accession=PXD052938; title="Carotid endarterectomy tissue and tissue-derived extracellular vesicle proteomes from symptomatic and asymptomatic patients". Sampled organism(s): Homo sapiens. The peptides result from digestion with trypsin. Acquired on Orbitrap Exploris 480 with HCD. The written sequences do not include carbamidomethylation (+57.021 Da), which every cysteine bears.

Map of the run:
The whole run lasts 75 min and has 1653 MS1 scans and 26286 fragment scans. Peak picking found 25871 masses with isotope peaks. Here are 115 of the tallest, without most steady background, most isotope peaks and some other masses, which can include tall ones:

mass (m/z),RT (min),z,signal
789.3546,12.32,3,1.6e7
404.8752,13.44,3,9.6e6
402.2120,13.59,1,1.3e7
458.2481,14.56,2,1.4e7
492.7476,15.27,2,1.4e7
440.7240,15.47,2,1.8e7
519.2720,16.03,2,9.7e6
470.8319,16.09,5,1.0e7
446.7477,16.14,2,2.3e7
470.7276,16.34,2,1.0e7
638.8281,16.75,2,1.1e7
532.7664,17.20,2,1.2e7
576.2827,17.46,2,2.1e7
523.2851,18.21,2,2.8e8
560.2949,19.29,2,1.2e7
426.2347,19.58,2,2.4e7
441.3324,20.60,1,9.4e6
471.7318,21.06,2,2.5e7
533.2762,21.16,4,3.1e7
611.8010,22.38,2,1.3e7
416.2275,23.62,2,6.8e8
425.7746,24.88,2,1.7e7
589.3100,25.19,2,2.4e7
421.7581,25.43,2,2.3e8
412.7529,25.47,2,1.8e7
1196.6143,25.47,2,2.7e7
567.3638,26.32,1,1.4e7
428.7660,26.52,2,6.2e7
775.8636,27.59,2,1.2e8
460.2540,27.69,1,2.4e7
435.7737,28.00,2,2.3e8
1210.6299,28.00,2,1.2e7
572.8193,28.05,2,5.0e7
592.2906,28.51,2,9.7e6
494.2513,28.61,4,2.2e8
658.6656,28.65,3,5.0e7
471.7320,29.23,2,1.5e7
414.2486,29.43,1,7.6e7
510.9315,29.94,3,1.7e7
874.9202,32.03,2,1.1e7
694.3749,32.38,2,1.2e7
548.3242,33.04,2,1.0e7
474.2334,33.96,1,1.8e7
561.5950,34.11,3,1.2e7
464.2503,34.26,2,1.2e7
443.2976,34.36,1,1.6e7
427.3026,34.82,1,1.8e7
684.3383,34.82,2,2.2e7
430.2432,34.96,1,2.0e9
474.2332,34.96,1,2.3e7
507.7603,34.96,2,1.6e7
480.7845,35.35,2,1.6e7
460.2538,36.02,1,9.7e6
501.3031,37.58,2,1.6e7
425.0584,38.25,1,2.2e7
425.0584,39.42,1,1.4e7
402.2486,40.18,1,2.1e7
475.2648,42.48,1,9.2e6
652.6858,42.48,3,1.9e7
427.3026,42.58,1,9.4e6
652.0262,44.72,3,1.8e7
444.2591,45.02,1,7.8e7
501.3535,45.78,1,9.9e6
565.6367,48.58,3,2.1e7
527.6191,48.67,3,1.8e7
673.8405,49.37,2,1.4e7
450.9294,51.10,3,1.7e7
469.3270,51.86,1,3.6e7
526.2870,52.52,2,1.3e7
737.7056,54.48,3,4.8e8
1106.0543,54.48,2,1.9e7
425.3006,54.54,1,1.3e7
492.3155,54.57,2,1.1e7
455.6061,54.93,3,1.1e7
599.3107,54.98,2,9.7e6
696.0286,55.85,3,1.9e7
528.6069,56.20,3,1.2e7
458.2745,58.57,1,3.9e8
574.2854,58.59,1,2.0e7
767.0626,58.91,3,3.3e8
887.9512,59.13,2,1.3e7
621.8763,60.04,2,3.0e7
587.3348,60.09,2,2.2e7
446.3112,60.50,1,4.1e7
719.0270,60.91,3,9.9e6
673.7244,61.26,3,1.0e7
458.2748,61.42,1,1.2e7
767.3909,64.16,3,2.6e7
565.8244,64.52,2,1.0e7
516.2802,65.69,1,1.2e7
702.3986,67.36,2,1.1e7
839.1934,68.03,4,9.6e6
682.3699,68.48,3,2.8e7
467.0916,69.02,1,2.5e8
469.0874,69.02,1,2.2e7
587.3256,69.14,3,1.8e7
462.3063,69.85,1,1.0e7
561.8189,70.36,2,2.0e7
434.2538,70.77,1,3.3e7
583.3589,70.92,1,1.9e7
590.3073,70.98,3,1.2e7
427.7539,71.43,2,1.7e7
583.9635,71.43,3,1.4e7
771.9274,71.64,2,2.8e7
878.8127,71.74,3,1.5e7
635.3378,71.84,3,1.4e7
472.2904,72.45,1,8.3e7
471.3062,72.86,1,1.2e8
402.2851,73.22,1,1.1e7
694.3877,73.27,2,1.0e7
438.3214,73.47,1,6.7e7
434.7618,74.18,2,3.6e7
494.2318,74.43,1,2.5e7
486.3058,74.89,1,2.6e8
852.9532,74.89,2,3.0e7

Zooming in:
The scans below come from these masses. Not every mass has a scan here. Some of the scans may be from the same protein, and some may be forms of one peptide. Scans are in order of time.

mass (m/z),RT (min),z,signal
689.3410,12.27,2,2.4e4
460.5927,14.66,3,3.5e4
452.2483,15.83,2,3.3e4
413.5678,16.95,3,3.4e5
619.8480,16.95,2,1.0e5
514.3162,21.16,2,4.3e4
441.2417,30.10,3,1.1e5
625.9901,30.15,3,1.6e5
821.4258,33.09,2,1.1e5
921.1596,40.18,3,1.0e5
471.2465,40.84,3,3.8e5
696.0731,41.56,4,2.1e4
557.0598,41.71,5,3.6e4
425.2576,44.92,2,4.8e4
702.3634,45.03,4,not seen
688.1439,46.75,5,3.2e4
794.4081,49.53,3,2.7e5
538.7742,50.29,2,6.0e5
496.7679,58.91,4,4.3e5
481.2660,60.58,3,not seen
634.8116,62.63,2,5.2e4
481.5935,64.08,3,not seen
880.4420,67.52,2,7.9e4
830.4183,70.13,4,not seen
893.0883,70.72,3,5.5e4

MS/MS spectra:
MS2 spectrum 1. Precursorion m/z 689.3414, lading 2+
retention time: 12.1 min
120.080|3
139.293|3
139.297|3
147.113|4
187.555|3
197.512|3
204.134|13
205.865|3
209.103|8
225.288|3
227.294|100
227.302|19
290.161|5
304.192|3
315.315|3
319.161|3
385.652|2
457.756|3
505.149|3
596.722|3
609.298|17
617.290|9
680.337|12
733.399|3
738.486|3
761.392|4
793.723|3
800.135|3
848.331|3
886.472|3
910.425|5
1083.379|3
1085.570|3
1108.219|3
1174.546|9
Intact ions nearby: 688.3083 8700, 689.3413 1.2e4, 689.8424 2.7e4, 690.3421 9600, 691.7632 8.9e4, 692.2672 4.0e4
Shortlist:
  EYAQRIPSGGDGK 99%
From: Integrin alpha-1 (ITGA1, P56199)
Annotation:
147.113 → y1
204.134 → y2
319.161 → y3
617.290 → y7
680.337 → precursor-H2O^2+
733.399 → a6
761.392 → b6
886.472 → y9
1085.570 → y11
1174.546 → b11

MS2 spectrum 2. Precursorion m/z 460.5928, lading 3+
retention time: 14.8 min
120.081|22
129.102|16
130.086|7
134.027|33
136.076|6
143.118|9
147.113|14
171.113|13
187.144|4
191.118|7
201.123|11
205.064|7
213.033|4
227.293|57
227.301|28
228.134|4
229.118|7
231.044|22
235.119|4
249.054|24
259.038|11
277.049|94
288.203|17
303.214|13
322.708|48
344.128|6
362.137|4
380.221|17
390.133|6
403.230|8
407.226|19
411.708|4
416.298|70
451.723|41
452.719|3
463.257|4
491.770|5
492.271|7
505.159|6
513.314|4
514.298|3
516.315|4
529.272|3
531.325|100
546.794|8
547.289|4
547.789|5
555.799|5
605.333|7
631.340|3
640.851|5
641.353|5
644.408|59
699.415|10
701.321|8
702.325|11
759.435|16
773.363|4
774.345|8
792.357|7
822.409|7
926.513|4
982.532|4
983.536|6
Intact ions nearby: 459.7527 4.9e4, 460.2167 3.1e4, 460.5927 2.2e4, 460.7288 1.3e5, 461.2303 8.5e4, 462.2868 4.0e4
Shortlist:
  VAVQGPEPARVEK 99%
From: Putative divalent cation/proton antiporter TMEM165 (TMEM165, Q9HC07)
Annotation:
129.102 → y1-H2O
130.086 → y1-NH3
143.118 → a2
147.113 → y1
171.113 → b2
463.257 → y8^2+
491.770 → y9^2+
513.314 → y4-H2O
514.298 → y4-NH3
531.325 → y4
546.794 → y10-H2O^2+
547.289 → y10-NH3^2+
547.789 → y10-NH3^2+ iso1
555.799 → y10^2+
605.333 → y11^2+
640.851 → y12^2+
641.353 → y12^2+ iso1
699.415 → y6
982.532 → y9

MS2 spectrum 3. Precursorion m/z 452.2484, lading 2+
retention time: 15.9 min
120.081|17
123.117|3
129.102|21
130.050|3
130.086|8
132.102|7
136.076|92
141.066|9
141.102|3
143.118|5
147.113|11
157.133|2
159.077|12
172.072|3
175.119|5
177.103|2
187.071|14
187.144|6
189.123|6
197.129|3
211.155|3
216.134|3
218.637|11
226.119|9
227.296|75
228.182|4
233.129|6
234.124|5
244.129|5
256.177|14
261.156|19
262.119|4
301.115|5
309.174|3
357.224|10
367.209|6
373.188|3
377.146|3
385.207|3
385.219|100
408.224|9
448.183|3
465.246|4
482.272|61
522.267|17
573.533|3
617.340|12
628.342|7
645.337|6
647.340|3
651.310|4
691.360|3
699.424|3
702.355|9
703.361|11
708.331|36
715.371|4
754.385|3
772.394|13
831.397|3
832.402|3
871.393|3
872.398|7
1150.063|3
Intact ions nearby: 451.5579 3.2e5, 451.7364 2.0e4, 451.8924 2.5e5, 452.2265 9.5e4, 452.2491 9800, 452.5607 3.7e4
Shortlist:
  ALRASESGI 25%
From: Adhesion G protein-coupled receptor E5 (ADGRE5, P48960), if the peptide is right
Annotation:
132.102 → y1
157.133 → a2
189.123 → y2
482.272 → b5-NH3
628.342 → b6
715.371 → b7
754.385 → b8-H2O
772.394 → b8
Apparently also in the isolation window: RVEPYGENFNK (3+), giving y1 147.113, b2 256.177, y2 261.156, b3 385.219, y3 408.224, y4 522.267, b5 645.337, y5 651.310, b6 702.355, y6 708.331, b7 831.397, y7 871.393

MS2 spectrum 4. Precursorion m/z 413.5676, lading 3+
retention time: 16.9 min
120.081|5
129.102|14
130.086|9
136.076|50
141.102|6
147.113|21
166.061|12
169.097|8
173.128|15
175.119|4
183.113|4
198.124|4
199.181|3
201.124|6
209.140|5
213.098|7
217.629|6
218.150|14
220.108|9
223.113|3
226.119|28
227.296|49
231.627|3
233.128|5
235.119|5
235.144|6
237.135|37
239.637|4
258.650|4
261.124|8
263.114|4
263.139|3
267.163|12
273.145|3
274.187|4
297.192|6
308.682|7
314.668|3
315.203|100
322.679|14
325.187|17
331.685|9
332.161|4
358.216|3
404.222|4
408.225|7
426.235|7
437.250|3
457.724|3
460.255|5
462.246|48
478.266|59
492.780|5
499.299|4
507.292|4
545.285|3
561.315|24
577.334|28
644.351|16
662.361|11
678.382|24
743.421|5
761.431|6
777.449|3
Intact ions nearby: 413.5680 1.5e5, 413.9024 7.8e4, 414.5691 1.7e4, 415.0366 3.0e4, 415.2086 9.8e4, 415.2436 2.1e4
Shortlist:
  VHPQVTVYPAK 99%
From: HLA class II histocompatibility antigen, DR beta 3 chain (HLA-DRB3, P79483)
Annotation:
129.102 → y1-H2O
130.086 → y1-NH3
136.076 → imm. Y
141.102 → internal-PA-CO
147.113 → y1
169.097 → internal-PA
198.124 → internal-PQ-CO
201.124 → y2-NH3
209.140 → a2
218.150 → y2
223.113 → b4-NH3^2+
226.119 → internal-PQ
231.627 → b4^2+
233.128 → internal-YP-CO
235.119 → internal-HP
235.144 → internal-VY-CO
237.135 → b2
239.637 → y4^2+
261.124 → internal-YP
263.139 → internal-VY
297.192 → y3-H2O
315.203 → y3
322.679 → b6-H2O^2+
325.187 → internal-PQV
331.685 → b6^2+
332.161 → internal-YPA
426.235 → internal-PQVT
460.255 → y4-H2O
462.246 → b4
478.266 → y4
492.780 → y9-H2O^2+
561.315 → b5
577.334 → y5
644.351 → b6-H2O
662.361 → b6
678.382 → y6
743.421 → b7-H2O
761.431 → b7
777.449 → y7

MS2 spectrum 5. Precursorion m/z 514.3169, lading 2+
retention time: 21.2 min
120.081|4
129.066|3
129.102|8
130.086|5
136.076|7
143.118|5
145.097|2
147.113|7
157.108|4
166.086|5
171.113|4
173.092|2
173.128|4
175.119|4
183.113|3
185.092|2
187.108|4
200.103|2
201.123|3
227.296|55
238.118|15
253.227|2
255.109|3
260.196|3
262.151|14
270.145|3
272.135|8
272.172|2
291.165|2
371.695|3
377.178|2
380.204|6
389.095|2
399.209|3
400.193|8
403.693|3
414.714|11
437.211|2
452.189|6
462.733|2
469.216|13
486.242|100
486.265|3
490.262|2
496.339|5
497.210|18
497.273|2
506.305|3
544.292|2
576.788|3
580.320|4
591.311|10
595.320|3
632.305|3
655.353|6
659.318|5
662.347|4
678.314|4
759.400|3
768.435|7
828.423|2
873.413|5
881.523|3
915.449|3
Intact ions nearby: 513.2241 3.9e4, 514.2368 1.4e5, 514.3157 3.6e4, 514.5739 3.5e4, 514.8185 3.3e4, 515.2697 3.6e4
Shortlist:
  RDQAIALLK 60%
  RQGALELIK 10%
More than one peptide fits the precursor and some of the fragments.
From: Tensin-2 (TNS2, Q63HR2), if the peptide is right
Annotation (best match):
129.102 → y1-H2O
130.086 → y1-NH3
147.113 → y1
255.109 → b2-NH3
260.196 → y2
272.135 → b2
400.193 → b3
655.353 → b6
768.435 → b7
881.523 → b8

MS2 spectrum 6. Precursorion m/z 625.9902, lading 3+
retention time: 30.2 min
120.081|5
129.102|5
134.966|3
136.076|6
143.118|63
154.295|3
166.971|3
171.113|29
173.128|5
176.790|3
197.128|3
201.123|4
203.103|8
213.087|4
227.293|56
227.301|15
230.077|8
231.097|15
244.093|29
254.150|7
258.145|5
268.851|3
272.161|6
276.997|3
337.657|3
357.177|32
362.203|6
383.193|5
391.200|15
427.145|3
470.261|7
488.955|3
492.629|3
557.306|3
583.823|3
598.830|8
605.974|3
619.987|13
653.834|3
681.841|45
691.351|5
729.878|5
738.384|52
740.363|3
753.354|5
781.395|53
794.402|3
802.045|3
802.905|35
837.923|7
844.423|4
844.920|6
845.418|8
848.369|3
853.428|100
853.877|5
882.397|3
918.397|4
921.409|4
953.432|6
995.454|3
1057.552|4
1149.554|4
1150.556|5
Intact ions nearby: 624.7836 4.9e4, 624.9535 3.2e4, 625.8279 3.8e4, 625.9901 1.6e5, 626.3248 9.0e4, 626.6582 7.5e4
Shortlist:
  AVTELGRPVAESW[Trp->Kynurenin]NSQK 85%
From: HLA class II histocompatibility antigen, DR beta 3 chain (HLA-DRB3, P79483)
Annotation:
129.102 → y1-H2O
143.118 → a2
171.113 → b2
173.128 → internal-VT-CO
197.128 → internal-PV
201.123 → internal-VT
203.103 → internal-TE-CO
213.087 → internal-TE-H2O
231.097 → internal-TE
254.150 → b3-H2O
258.145 → y2-NH3
272.161 → b3
362.203 → y3
383.193 → b4-H2O
619.987 → precursor-H2O^3+
681.841 → y12^2+
729.878 → y13-NH3^2+
738.384 → y13^2+
753.354 → y6
802.905 → y14^2+
844.423 → y15-H2O^2+
844.920 → y15-NH3^2+
845.418 → y15-NH3^2+ iso1
853.428 → y15^2+
882.397 → y7
953.432 → y8
1149.554 → y10
1150.556 → y10 iso1

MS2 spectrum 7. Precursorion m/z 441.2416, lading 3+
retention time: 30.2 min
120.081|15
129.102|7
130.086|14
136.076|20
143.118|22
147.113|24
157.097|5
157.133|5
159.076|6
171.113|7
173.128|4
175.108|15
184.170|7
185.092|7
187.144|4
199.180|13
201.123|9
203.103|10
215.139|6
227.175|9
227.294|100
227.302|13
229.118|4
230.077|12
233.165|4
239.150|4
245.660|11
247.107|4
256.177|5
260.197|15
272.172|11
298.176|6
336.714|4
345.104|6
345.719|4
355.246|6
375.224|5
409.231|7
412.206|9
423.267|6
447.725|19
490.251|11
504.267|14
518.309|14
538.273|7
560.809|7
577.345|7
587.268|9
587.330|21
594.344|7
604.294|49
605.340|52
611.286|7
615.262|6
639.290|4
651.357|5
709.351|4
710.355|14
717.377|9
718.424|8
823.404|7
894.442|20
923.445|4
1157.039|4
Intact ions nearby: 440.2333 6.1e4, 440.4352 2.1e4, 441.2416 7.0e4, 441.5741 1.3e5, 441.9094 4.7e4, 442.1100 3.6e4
Shortlist:
  VRVYSLNDDLK 99%
From: Complement C5 (C5, P01031)
Annotation:
120.081 → b2-NH3^2+
129.102 → y1-H2O
130.086 → y1-NH3
136.076 → imm. Y
147.113 → y1
239.150 → b2-NH3
256.177 → b2
260.197 → y2
345.104 → internal-NDD
355.246 → b3
375.224 → y3
490.251 → y4
518.309 → b4
577.345 → a5
587.268 → y5-NH3
587.330 → b5-H2O
604.294 → y5
605.340 → b5
717.377 → y6
718.424 → b6

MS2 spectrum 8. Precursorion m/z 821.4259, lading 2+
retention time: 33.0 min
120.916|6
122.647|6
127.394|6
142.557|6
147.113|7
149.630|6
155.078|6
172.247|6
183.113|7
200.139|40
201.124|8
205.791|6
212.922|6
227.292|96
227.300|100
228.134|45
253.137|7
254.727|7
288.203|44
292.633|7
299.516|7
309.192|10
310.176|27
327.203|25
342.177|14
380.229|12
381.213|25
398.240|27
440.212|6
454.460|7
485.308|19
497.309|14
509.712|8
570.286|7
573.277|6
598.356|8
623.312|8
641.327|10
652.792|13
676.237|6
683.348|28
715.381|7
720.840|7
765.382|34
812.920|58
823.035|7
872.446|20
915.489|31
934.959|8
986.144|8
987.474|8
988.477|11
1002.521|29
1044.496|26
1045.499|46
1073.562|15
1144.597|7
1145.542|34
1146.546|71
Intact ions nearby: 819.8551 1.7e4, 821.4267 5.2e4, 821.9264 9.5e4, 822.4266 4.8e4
Shortlist:
  QVVAVTGDGTNDGPALK 99%
From: Plasma membrane calcium-transporting ATPase 4 (ATP2B4, P23634) (or a close relative)
Annotation:
147.113 → y1
200.139 → a2
228.134 → b2
309.192 → b3-H2O
310.176 → b3-NH3
327.203 → b3
380.229 → b4-H2O
381.213 → b4-NH3
398.240 → b4
485.308 → y5
497.309 → b5
573.277 → y12^2+
598.356 → b6
812.920 → precursor-NH3^2+
872.446 → y9
987.474 → y10
1044.496 → y11
1145.542 → y12

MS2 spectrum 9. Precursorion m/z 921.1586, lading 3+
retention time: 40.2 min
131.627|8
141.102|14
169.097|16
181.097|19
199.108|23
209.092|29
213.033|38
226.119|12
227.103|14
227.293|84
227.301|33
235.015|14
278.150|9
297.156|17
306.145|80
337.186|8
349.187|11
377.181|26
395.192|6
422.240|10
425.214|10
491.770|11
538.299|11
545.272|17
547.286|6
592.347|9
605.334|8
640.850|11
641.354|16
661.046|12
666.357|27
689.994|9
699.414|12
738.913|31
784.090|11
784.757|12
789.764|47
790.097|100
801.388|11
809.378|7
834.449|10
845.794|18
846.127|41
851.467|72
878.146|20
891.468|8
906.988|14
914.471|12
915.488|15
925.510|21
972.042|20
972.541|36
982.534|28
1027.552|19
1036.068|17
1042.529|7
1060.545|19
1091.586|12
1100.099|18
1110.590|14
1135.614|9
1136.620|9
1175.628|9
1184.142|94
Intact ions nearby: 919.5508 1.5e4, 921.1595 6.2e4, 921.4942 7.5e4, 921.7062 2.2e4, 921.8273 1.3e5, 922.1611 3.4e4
Against scan 2, this peptide measures about 1381.70 Da heavier. Recurring here: that scan's y6, y9, y9^2+, y11^2+ and y12^2+.
Shortlist:
  EPPAPAQQLQPQPVAVQGPEPARVEK 99%
From: Putative divalent cation/proton antiporter TMEM165 (TMEM165, Q9HC07)
Annotation:
141.102 → internal-PA-CO
169.097 → internal-PA
199.108 → a2
209.092 → b2-H2O
226.119 → internal-QP
227.103 → b2
297.156 → internal-PAQ
306.145 → b3-H2O
337.186 → internal-PAPA
377.181 → b4-H2O
395.192 → b4
422.240 → internal-PQPV
425.214 → internal-PAQQ
491.770 → y9^2+
538.299 → internal-PAQQL
545.272 → b6-H2O
547.286 → y10-NH3^2+
592.347 → internal-PQPVAV
605.334 → y11^2+
640.850 → y12^2+
641.354 → y12^2+ iso1
666.357 → internal-PAQQLQ
699.414 → y6
738.913 → y14^2+
801.388 → b8-H2O
845.794 → y24^3+
846.127 → y24^3+ iso1
851.467 → y16^2+
878.146 → y25^3+
906.988 → y17-NH3^2+
914.471 → b9-H2O
925.510 → y8
972.042 → y18^2+
972.541 → y18^2+ iso1
982.534 → y9
1027.552 → y19-NH3^2+
1036.068 → y19^2+
1042.529 → b10-H2O
1060.545 → b10
1091.586 → y20-NH3^2+
1100.099 → y20^2+
1110.590 → y10
1135.614 → y21^2+
1175.628 → y22-NH3^2+
1184.142 → y22^2+

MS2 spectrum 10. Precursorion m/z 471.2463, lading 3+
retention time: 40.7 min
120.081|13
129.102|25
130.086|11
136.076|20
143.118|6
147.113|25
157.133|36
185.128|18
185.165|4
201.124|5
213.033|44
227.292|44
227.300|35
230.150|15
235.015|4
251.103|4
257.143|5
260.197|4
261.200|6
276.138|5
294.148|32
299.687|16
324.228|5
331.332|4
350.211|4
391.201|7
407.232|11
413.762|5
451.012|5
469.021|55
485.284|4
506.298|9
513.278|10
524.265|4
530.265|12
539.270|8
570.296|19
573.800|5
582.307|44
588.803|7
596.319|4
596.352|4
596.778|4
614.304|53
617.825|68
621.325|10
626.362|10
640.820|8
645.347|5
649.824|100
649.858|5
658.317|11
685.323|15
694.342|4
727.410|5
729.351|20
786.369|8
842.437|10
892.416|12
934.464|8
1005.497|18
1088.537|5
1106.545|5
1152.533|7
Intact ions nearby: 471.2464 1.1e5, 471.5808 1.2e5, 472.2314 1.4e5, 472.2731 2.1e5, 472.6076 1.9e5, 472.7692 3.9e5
Shortlist:
  LAGRDLTDYLM[Oxidation]K 99%
From: Actin, aortic smooth muscle (ACTA2, P62736) (or a close relative)
Annotation:
129.102 → y1-H2O
130.086 → y1-NH3
136.076 → imm. Y
147.113 → y1
157.133 → a2
185.128 → b2
230.150 → y2-CH4SO
257.143 → b5^2+
276.138 → y2-H2O
294.148 → y2
407.232 → y3
485.284 → a5
506.298 → y4-CH4SO
513.278 → b5
570.296 → y4
582.307 → y10-CH4SO^2+
614.304 → y10^2+
617.825 → y11-CH4SO^2+
621.325 → y5-CH4SO
626.362 → b6
640.820 → y11-H2O^2+
649.824 → y11^2+
685.323 → y5
727.410 → b7
786.369 → y6
842.437 → b8
1005.497 → b9

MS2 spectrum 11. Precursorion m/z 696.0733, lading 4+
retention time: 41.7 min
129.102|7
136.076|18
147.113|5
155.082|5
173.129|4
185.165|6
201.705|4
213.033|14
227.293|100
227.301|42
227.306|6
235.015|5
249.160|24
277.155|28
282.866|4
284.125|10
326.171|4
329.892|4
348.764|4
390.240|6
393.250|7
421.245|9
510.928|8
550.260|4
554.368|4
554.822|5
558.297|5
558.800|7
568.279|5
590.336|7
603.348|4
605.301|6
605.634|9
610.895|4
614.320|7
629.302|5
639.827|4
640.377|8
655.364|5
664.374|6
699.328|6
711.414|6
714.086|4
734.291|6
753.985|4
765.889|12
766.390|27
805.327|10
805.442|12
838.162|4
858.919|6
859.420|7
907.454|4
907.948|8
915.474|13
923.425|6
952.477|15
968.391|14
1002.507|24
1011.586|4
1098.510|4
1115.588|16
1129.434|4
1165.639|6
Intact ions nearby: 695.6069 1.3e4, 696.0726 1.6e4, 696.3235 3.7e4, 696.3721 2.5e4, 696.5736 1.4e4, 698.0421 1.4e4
Shortlist:
  AYFHNGDYPGEPFILHHSTSYNSK 90%
From: Receptor-type tyrosine-protein phosphatase C (PTPRC, P08575)
Annotation:
129.102 → y1-H2O
136.076 → imm. Y
147.113 → y1
510.928 → y13^3+
605.301 → y16^3+
605.634 → y16^3+ iso1
699.328 → y6
765.889 → y13^2+
805.327 → b7
858.919 → y15^2+
859.420 → y15^2+ iso1
907.454 → y16^2+
907.948 → y16^2+ iso1
923.425 → y8
968.391 → b8

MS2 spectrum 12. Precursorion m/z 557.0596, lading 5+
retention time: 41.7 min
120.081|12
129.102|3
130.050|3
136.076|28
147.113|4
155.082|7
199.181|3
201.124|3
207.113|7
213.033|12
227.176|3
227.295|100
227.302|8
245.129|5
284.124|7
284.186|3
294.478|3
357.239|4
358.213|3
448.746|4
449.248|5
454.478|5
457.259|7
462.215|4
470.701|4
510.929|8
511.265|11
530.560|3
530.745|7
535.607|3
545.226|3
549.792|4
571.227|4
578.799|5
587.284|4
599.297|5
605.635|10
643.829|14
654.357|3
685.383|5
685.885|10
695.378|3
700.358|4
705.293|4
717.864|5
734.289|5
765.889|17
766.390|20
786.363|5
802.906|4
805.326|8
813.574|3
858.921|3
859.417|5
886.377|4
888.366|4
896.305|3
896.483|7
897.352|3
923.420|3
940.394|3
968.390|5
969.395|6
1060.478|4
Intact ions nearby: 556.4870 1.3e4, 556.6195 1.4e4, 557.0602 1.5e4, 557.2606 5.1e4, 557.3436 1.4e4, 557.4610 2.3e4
The same neutral mass as scan 11, in a different charge state and at about the same time. The peaks in common include scan 11's b7, b8, y1, y8, y13^2+, y13^3+ and y15^2+.
Shortlist:
  AYFHNGDYPGEPFILHHSTSYNSK 90%
From: Receptor-type tyrosine-protein phosphatase C (PTPRC, P08575)
Annotation:
120.081 → imm. F
129.102 → y1-H2O
136.076 → imm. Y
147.113 → y1
207.113 → a2
284.124 → internal-PGE
358.213 → internal-PFI
462.215 → y8^2+
510.929 → y13^3+
511.265 → y13^3+ iso1
530.745 → y9^2+
587.284 → y10^2+
643.829 → y11^2+
765.889 → y13^2+
766.390 → y13^2+ iso1
786.363 → y7
805.326 → b7
858.921 → y15^2+
859.417 → y15^2+ iso1
923.420 → y8
940.394 → a8
968.390 → b8
1060.478 → y9

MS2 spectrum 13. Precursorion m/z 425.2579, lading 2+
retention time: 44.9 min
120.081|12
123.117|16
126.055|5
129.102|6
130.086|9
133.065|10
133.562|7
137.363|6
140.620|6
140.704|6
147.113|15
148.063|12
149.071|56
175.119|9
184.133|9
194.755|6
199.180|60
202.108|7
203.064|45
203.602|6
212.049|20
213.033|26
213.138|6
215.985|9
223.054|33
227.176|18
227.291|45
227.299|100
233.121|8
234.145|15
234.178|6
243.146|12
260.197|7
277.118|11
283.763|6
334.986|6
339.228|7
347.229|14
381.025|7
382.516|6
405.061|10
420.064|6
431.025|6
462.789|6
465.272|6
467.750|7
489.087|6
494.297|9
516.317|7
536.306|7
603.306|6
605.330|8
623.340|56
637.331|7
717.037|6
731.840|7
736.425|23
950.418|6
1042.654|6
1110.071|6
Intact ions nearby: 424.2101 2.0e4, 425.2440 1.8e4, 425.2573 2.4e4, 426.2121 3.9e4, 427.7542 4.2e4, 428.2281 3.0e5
Shortlist:
  LIEFLSK 99%
From: Calcium-binding protein 39 (CAB39, Q9Y376)
Annotation:
120.081 → imm. F
129.102 → y1-H2O
130.086 → y1-NH3
147.113 → y1
199.180 → a2
227.176 → b2
234.145 → y2
347.229 → y3
494.297 → y4
605.330 → y5-H2O
623.340 → y5
736.425 → y6

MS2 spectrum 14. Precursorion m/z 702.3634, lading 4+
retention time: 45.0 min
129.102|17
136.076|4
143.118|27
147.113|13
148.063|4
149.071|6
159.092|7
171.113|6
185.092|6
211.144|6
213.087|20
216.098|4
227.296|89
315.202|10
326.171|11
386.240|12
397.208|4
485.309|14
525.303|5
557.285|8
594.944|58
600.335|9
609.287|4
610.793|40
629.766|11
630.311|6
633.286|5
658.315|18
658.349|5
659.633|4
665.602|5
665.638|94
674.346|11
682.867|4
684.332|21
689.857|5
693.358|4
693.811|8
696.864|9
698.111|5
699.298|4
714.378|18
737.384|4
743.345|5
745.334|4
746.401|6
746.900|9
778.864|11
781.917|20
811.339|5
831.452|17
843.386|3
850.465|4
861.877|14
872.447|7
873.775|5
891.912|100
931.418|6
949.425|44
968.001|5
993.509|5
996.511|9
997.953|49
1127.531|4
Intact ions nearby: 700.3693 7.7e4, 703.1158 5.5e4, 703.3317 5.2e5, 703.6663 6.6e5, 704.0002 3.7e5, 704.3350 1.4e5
Shortlist:
  GIIDSTVGEHRQVVAVTGDGTNDGPALK 90%
From: Plasma membrane calcium-transporting ATPase 4 (ATP2B4, P23634)
Annotation:
129.102 → y1-H2O
143.118 → a2
147.113 → y1
171.113 → b2
485.309 → y5
600.335 → y6
696.864 → b13^2+
698.111 → precursor-NH3^4+
714.378 → y7
746.401 → b14^2+
746.900 → b14^2+ iso1
781.917 → b15^2+
831.452 → b16^2+
968.001 → b19^2+
996.511 → b20^2+
1127.531 → y12-H2O

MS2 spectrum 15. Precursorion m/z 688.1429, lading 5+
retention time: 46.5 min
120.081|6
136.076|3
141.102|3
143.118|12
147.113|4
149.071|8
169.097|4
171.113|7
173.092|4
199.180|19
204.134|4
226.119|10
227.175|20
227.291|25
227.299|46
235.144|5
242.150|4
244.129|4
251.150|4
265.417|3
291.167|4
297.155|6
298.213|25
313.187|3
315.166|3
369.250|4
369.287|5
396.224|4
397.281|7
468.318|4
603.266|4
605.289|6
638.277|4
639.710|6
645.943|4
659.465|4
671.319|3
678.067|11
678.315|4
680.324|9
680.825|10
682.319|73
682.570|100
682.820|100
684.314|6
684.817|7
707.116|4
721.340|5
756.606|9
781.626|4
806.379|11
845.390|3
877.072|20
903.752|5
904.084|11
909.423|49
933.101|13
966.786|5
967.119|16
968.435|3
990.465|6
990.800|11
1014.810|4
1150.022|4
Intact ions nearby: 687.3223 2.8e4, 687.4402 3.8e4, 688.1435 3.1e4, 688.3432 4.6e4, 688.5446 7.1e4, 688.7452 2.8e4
Shortlist:
  LLAVAATAPPDAPNREEVFDERAANFENHSGK 90%
From: Vinculin (VCL, P18206)
Annotation:
120.081 → imm. F
147.113 → y1
199.180 → a2
204.134 → y2
226.119 → internal-AAT-H2O
227.175 → b2
242.150 → internal-AVA
244.129 → internal-AAT
291.167 → y3
298.213 → b3
313.187 → internal-AVAA
315.166 → internal-AATA
369.287 → a4
397.281 → b4
468.318 → b5
680.324 → y12^2+
680.825 → y12^2+ iso1
806.379 → y21^3+
877.072 → y23^3+
909.423 → y24^3+
933.101 → y25^3+
966.786 → y26^3+
967.119 → y26^3+ iso1
990.465 → y27^3+
990.800 → y27^3+ iso1

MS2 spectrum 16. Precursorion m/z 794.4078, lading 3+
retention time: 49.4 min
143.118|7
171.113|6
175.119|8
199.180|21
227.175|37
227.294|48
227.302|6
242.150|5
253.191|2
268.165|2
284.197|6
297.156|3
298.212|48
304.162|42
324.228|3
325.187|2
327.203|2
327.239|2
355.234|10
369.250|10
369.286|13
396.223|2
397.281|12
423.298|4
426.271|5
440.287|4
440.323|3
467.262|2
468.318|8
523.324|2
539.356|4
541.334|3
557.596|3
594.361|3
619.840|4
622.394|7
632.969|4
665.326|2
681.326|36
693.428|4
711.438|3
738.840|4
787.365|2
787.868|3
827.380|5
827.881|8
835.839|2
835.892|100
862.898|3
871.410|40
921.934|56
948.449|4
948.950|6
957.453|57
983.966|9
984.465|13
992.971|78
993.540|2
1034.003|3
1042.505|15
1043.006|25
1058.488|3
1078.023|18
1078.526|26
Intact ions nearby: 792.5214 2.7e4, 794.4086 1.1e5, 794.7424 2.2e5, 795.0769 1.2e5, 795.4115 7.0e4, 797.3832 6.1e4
Relative to scan 15, the neutral mass is about 1055.48 Da lighter. Recurring here: scan 15's b2, b3, b4 and b5.
Shortlist:
  LLAVAATAPPDAPNREEVFDER 99%
From: Vinculin (VCL, P18206)
Annotation:
143.118 → internal-AV-CO
171.113 → internal-AV
175.119 → y1
199.180 → a2
227.175 → b2
242.150 → internal-AVA
284.197 → internal-LAV
298.212 → b3
304.162 → y2
355.234 → internal-LAVA
369.286 → a4
397.281 → b4
440.323 → a5
468.318 → b5
539.356 → b6
622.394 → b7-H2O
665.326 → y5
681.326 → y11^2+
693.428 → b8-H2O
711.438 → b8
738.840 → y12^2+
787.365 → y13^2+
787.868 → y13^2+ iso1
827.380 → y14-NH3^2+
827.881 → y14-NH3^2+ iso1
835.892 → y14^2+
862.898 → y15-NH3^2+
871.410 → y15^2+
921.934 → y16^2+
948.449 → y17-H2O^2+
948.950 → y17-H2O^2+ iso1
957.453 → y17^2+
983.966 → y18-H2O^2+
984.465 → y18-NH3^2+
992.971 → y18^2+
1042.505 → y19^2+
1043.006 → y19^2+ iso1
1078.023 → y20^2+
1078.526 → y20^2+ iso1

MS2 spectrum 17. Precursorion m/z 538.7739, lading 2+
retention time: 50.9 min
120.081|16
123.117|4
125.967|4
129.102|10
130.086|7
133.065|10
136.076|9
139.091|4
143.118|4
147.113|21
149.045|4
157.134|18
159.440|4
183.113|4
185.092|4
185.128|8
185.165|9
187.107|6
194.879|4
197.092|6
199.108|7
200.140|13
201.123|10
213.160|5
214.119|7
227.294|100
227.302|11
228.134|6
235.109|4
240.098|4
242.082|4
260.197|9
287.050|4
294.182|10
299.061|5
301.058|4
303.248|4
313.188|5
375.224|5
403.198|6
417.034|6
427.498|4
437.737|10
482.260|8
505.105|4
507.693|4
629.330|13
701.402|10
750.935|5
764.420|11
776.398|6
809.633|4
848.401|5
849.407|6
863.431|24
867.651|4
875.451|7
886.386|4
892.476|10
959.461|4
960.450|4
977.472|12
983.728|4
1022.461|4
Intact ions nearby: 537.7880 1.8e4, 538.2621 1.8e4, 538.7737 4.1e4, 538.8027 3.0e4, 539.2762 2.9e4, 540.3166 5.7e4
Shortlist:
  VNSFFSTFK 99%
From: Apolipoprotein A-IV (APOA4, P06727)
Annotation:
120.081 → imm. F
129.102 → y1-H2O
130.086 → y1-NH3
147.113 → y1
197.092 → b2-NH3
214.119 → b2
294.182 → y2
482.260 → y4
629.330 → y5
776.398 → y6
863.431 → y7
959.461 → y8-H2O
960.450 → y8-NH3
977.472 → y8

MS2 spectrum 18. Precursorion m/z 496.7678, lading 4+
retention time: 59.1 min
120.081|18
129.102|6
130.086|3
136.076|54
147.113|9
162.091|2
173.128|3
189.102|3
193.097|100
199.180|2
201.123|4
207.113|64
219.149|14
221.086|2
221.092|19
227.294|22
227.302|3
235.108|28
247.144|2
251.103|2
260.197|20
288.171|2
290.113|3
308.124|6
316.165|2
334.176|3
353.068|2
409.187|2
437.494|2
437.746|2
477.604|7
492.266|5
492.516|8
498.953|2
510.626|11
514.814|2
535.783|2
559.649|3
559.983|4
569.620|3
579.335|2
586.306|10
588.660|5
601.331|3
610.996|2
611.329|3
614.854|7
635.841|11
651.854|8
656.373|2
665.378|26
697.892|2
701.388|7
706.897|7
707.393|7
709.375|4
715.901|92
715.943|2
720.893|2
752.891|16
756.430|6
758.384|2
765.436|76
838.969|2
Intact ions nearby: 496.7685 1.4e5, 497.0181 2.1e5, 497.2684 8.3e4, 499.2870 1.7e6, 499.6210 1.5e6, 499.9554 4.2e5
Shortlist:
  GYSFVTTAEREIVRDIK 99%
From: Actin, aortic smooth muscle (ACTA2, P62736) (or a close relative)
Annotation:
120.081 → imm. F
129.102 → y1-H2O
130.086 → y1-NH3
136.076 → imm. Y
147.113 → y1
173.128 → internal-VT-CO
193.097 → a2
201.123 → internal-VT
207.113 → internal-SF-CO
219.149 → internal-FV-CO
221.092 → b2
235.108 → internal-SF
247.144 → internal-FV
251.103 → internal-YS
260.197 → y2
290.113 → b3-H2O
308.124 → b3
316.165 → internal-SFV-H2O
334.176 → internal-SFV
477.604 → y12^3+
492.266 → precursor-H2O^4+
492.516 → precursor-NH3^4+
510.626 → y13^3+
514.814 → y8^2+
559.649 → y14^3+
559.983 → y14^3+ iso1
579.335 → y9^2+
588.660 → y15^3+
614.854 → y10^2+
656.373 → y11-H2O^2+
665.378 → y11^2+
706.897 → y12-H2O^2+
707.393 → y12-NH3^2+
715.901 → y12^2+
756.430 → y13-H2O^2+
765.436 → y13^2+
838.969 → y14^2+

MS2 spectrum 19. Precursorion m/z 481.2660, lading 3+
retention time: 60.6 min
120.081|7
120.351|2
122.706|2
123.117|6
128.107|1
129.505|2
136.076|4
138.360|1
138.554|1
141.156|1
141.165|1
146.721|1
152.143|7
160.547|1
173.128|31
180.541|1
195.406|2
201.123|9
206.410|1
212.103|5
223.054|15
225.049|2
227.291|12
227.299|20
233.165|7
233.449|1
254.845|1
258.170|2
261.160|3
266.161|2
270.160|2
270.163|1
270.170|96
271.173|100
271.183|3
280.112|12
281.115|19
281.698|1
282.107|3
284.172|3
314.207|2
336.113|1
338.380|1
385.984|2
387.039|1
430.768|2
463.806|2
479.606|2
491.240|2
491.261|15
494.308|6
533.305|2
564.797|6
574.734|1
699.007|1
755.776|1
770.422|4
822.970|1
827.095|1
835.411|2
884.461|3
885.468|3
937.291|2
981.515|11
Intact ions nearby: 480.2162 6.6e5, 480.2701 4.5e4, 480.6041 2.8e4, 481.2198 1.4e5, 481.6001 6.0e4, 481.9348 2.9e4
Shortlist:
  SLIFPNFEPLHK 99%
From: FERM, ARHGEF and pleckstrin domain-containing protein 1 (FARP1, Q9Y4F1)
Annotation:
120.081 → imm. F
173.128 → a2
201.123 → b2
266.161 → y2-H2O
284.172 → y2
314.207 → b3
491.261 → y8^2+
494.308 → y4
564.797 → y9^2+
770.422 → y6
884.461 → y7
885.468 → y7 iso1
981.515 → y8

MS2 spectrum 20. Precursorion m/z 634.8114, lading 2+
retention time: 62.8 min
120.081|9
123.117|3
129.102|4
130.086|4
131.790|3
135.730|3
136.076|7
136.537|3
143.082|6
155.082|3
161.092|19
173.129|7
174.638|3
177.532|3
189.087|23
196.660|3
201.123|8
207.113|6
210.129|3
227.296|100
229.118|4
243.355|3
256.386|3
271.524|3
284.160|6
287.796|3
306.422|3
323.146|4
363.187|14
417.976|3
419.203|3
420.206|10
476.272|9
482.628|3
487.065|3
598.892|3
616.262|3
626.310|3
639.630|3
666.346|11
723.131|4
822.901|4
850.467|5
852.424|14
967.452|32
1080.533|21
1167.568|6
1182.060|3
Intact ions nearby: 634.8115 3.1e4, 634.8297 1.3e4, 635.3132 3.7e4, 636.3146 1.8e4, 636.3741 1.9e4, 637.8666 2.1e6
Shortlist:
  TSLDWW[Trp->Kynurenin]ITDK 90%
From: Lysosome membrane protein 2 (SCARB2, Q14108)
Annotation:
129.102 → y1-H2O
130.086 → y1-NH3
161.092 → a2
173.129 → internal-SL-CO
189.087 → b2
201.123 → internal-SL
229.118 → internal-LD
284.160 → b3-H2O
363.187 → y3
476.272 → y4
666.346 → y5
852.424 → y6
967.452 → y7
1080.533 → y8
1167.568 → y9

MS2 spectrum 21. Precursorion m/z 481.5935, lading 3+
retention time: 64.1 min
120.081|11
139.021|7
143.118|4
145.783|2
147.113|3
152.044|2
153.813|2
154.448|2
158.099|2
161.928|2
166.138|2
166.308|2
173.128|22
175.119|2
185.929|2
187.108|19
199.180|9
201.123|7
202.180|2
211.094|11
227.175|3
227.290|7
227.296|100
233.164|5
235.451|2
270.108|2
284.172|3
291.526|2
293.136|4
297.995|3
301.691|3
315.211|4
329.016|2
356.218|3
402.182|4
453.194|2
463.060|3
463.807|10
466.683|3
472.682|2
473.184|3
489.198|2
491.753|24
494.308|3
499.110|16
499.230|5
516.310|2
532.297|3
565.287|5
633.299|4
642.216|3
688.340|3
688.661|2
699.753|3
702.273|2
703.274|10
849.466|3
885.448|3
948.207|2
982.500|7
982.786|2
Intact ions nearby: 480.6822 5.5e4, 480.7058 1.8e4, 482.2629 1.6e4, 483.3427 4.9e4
Relative to scan 19, the neutral mass is about 0.98 Da heavier. The peaks in common include that scan's b2, y2 and y4. Moved by the same mass, divided by the ion's charge: scan 19's y7 to 885.448, y8 to 982.500, y8^2+ to 491.753, y9^2+ to 565.287.
Shortlist:
  SLIFPN[Deamidated]FEPLHK 95%
From: FERM, ARHGEF and pleckstrin domain-containing protein 1 (FARP1, Q9Y4F1)
Annotation:
120.081 → imm. F
147.113 → y1
173.128 → a2
201.123 → b2
284.172 → y2
489.198 → internal-PN[Deamidated]FE
491.753 → y8^2+
494.308 → y4
565.287 → y9^2+
885.448 → y7
982.500 → y8

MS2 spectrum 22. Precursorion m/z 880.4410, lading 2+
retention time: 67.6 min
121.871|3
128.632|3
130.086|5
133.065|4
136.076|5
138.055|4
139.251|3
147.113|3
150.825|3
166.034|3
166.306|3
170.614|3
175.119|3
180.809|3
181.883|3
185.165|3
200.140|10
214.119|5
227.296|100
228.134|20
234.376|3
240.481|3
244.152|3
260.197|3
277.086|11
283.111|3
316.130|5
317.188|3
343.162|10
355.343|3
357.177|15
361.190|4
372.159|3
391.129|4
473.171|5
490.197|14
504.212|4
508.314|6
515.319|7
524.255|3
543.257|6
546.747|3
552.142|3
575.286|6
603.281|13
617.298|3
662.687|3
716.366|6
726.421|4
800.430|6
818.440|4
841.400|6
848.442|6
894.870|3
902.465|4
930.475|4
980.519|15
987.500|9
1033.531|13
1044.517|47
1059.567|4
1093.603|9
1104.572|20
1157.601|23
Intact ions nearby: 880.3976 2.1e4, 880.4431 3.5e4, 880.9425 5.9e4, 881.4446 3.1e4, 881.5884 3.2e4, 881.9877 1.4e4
Shortlist:
  VNEM[Oxidation]IIGGGMAYTFLK 99%
From: Phosphoglycerate kinase 2 (PGK2, P07205)
Annotation:
130.086 → y1-NH3
136.076 → imm. Y
147.113 → y1
214.119 → b2
228.134 → internal-IGG
260.197 → y2
343.162 → b3
391.129 → internal-NEM[Oxidation]
473.171 → b4-NH3
490.197 → b4
504.212 → internal-NEM[Oxidation]I
508.314 → y4
575.286 → a5
603.281 → b5
716.366 → b6
848.442 → precursor-CH4SO^2+
930.475 → y8
987.500 → y9
1044.517 → y10
1157.601 → y11

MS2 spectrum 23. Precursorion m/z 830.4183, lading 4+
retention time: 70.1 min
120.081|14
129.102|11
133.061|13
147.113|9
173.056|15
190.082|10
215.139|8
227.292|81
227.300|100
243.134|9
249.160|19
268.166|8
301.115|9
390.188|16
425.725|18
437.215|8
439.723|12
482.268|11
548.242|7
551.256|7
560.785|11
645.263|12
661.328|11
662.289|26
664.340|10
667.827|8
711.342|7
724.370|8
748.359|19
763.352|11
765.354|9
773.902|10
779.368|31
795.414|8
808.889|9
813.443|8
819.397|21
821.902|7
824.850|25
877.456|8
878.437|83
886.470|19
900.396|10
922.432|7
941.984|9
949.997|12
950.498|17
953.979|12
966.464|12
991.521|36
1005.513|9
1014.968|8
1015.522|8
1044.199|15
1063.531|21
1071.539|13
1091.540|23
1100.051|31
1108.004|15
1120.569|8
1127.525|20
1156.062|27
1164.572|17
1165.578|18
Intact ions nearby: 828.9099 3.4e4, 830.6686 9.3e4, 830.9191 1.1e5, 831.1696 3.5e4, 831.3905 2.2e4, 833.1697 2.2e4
Shortlist:
  LGEHNIDVLEGNEQFINAAKIITHPNFNGN 90%
From: Trypsin (P00761, Sus scrofa), a common contaminant
Annotation:
120.081 → imm. F
133.061 → y1
173.056 → y2-NH3
190.082 → y2
215.139 → internal-IT
243.134 → internal-LE
301.115 → internal-EGN
390.188 → b7^2+
437.215 → b4
439.723 → b8^2+
551.256 → b5
560.785 → b10^2+
645.263 → y6-NH3
662.289 → y6
664.340 → b6
779.368 → b7
877.456 → y16-NH3^2+
878.437 → b8
900.396 → y8
949.997 → y17^2+
950.498 → y17^2+ iso1
991.521 → b9
1005.513 → y18-H2O^2+
1071.539 → y19^2+
1091.540 → y20-NH3^2+
1100.051 → y20^2+
1120.569 → b10
1156.062 → y21-NH3^2+
1164.572 → y21^2+

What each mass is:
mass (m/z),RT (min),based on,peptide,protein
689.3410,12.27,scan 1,EYAQRIPSGGDGK,ITGA1
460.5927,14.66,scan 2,VAVQGPEPARVEK,TMEM165
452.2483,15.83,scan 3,ALRASESGI (only a guess),"ADGRE5, if the peptide is right"
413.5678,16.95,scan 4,VHPQVTVYPAK,HLA-DRB3
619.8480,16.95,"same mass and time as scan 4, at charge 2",VHPQVTVYPAK,HLA-DRB3
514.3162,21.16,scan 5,RDQAIALLK (uncertain),"TNS2, if the peptide is right"
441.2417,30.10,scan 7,VRVYSLNDDLK,C5
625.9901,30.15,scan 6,AVTELGRPVAESW[Trp->Kynurenin]NSQK,HLA-DRB3
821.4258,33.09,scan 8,QVVAVTGDGTNDGPALK,ATP2B4 (or a close relative)
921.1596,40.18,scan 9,EPPAPAQQLQPQPVAVQGPEPARVEK,TMEM165
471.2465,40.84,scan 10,LAGRDLTDYLM[Oxidation]K,ACTA2 (or a close relative)
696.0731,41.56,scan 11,AYFHNGDYPGEPFILHHSTSYNSK,PTPRC
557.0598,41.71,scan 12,AYFHNGDYPGEPFILHHSTSYNSK,PTPRC
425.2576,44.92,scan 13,LIEFLSK,CAB39
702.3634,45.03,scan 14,GIIDSTVGEHRQVVAVTGDGTNDGPALK,ATP2B4
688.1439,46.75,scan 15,LLAVAATAPPDAPNREEVFDERAANFENHSGK,VCL
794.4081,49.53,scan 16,LLAVAATAPPDAPNREEVFDER,VCL
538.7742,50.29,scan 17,VNSFFSTFK,APOA4
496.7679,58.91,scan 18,GYSFVTTAEREIVRDIK,ACTA2 (or a close relative)
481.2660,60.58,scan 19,SLIFPNFEPLHK,FARP1
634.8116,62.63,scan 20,TSLDWW[Trp->Kynurenin]ITDK,SCARB2
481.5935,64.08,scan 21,SLIFPN[Deamidated]FEPLHK,FARP1
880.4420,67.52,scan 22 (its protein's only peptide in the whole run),VNEM[Oxidation]IIGGGMAYTFLK,PGK2 (rests on one peptide)
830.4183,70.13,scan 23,LGEHNIDVLEGNEQFINAAKIITHPNFNGN,"Trypsin (P00761) of Sus scrofa, a contaminant"
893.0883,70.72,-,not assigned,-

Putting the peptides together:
- Scans 2 and 9: 2 peptides of Putative divalent cation/proton antiporter TMEM165 (TMEM165, Q9HC07). These scans cover residues 45-70 of its 324 residues.
- Scans 4 and 6: 2 peptides of HLA class II histocompatibility antigen, DR beta 3 chain (HLA-DRB3, P79483). These scans cover residues 78-94 and 124-134 of its 266 residues.
- Scans 8 and 14: 2 peptides of Plasma membrane calcium-transporting ATPase 4 (ATP2B4, P23634). These scans cover residues 767-794 of its 1241 residues. 1 of the peptides could also come from a close relative.
- Scans 10 and 18: 2 peptides of Actin, aortic smooth muscle (ACTA2, P62736). These scans cover residues 182-193 and 199-215 of its 377 residues. Each could also come from a close relative.
- Scans 15 and 16: 2 peptides of Vinculin (VCL, P18206). These scans cover residues 608-639 of its 1134 residues.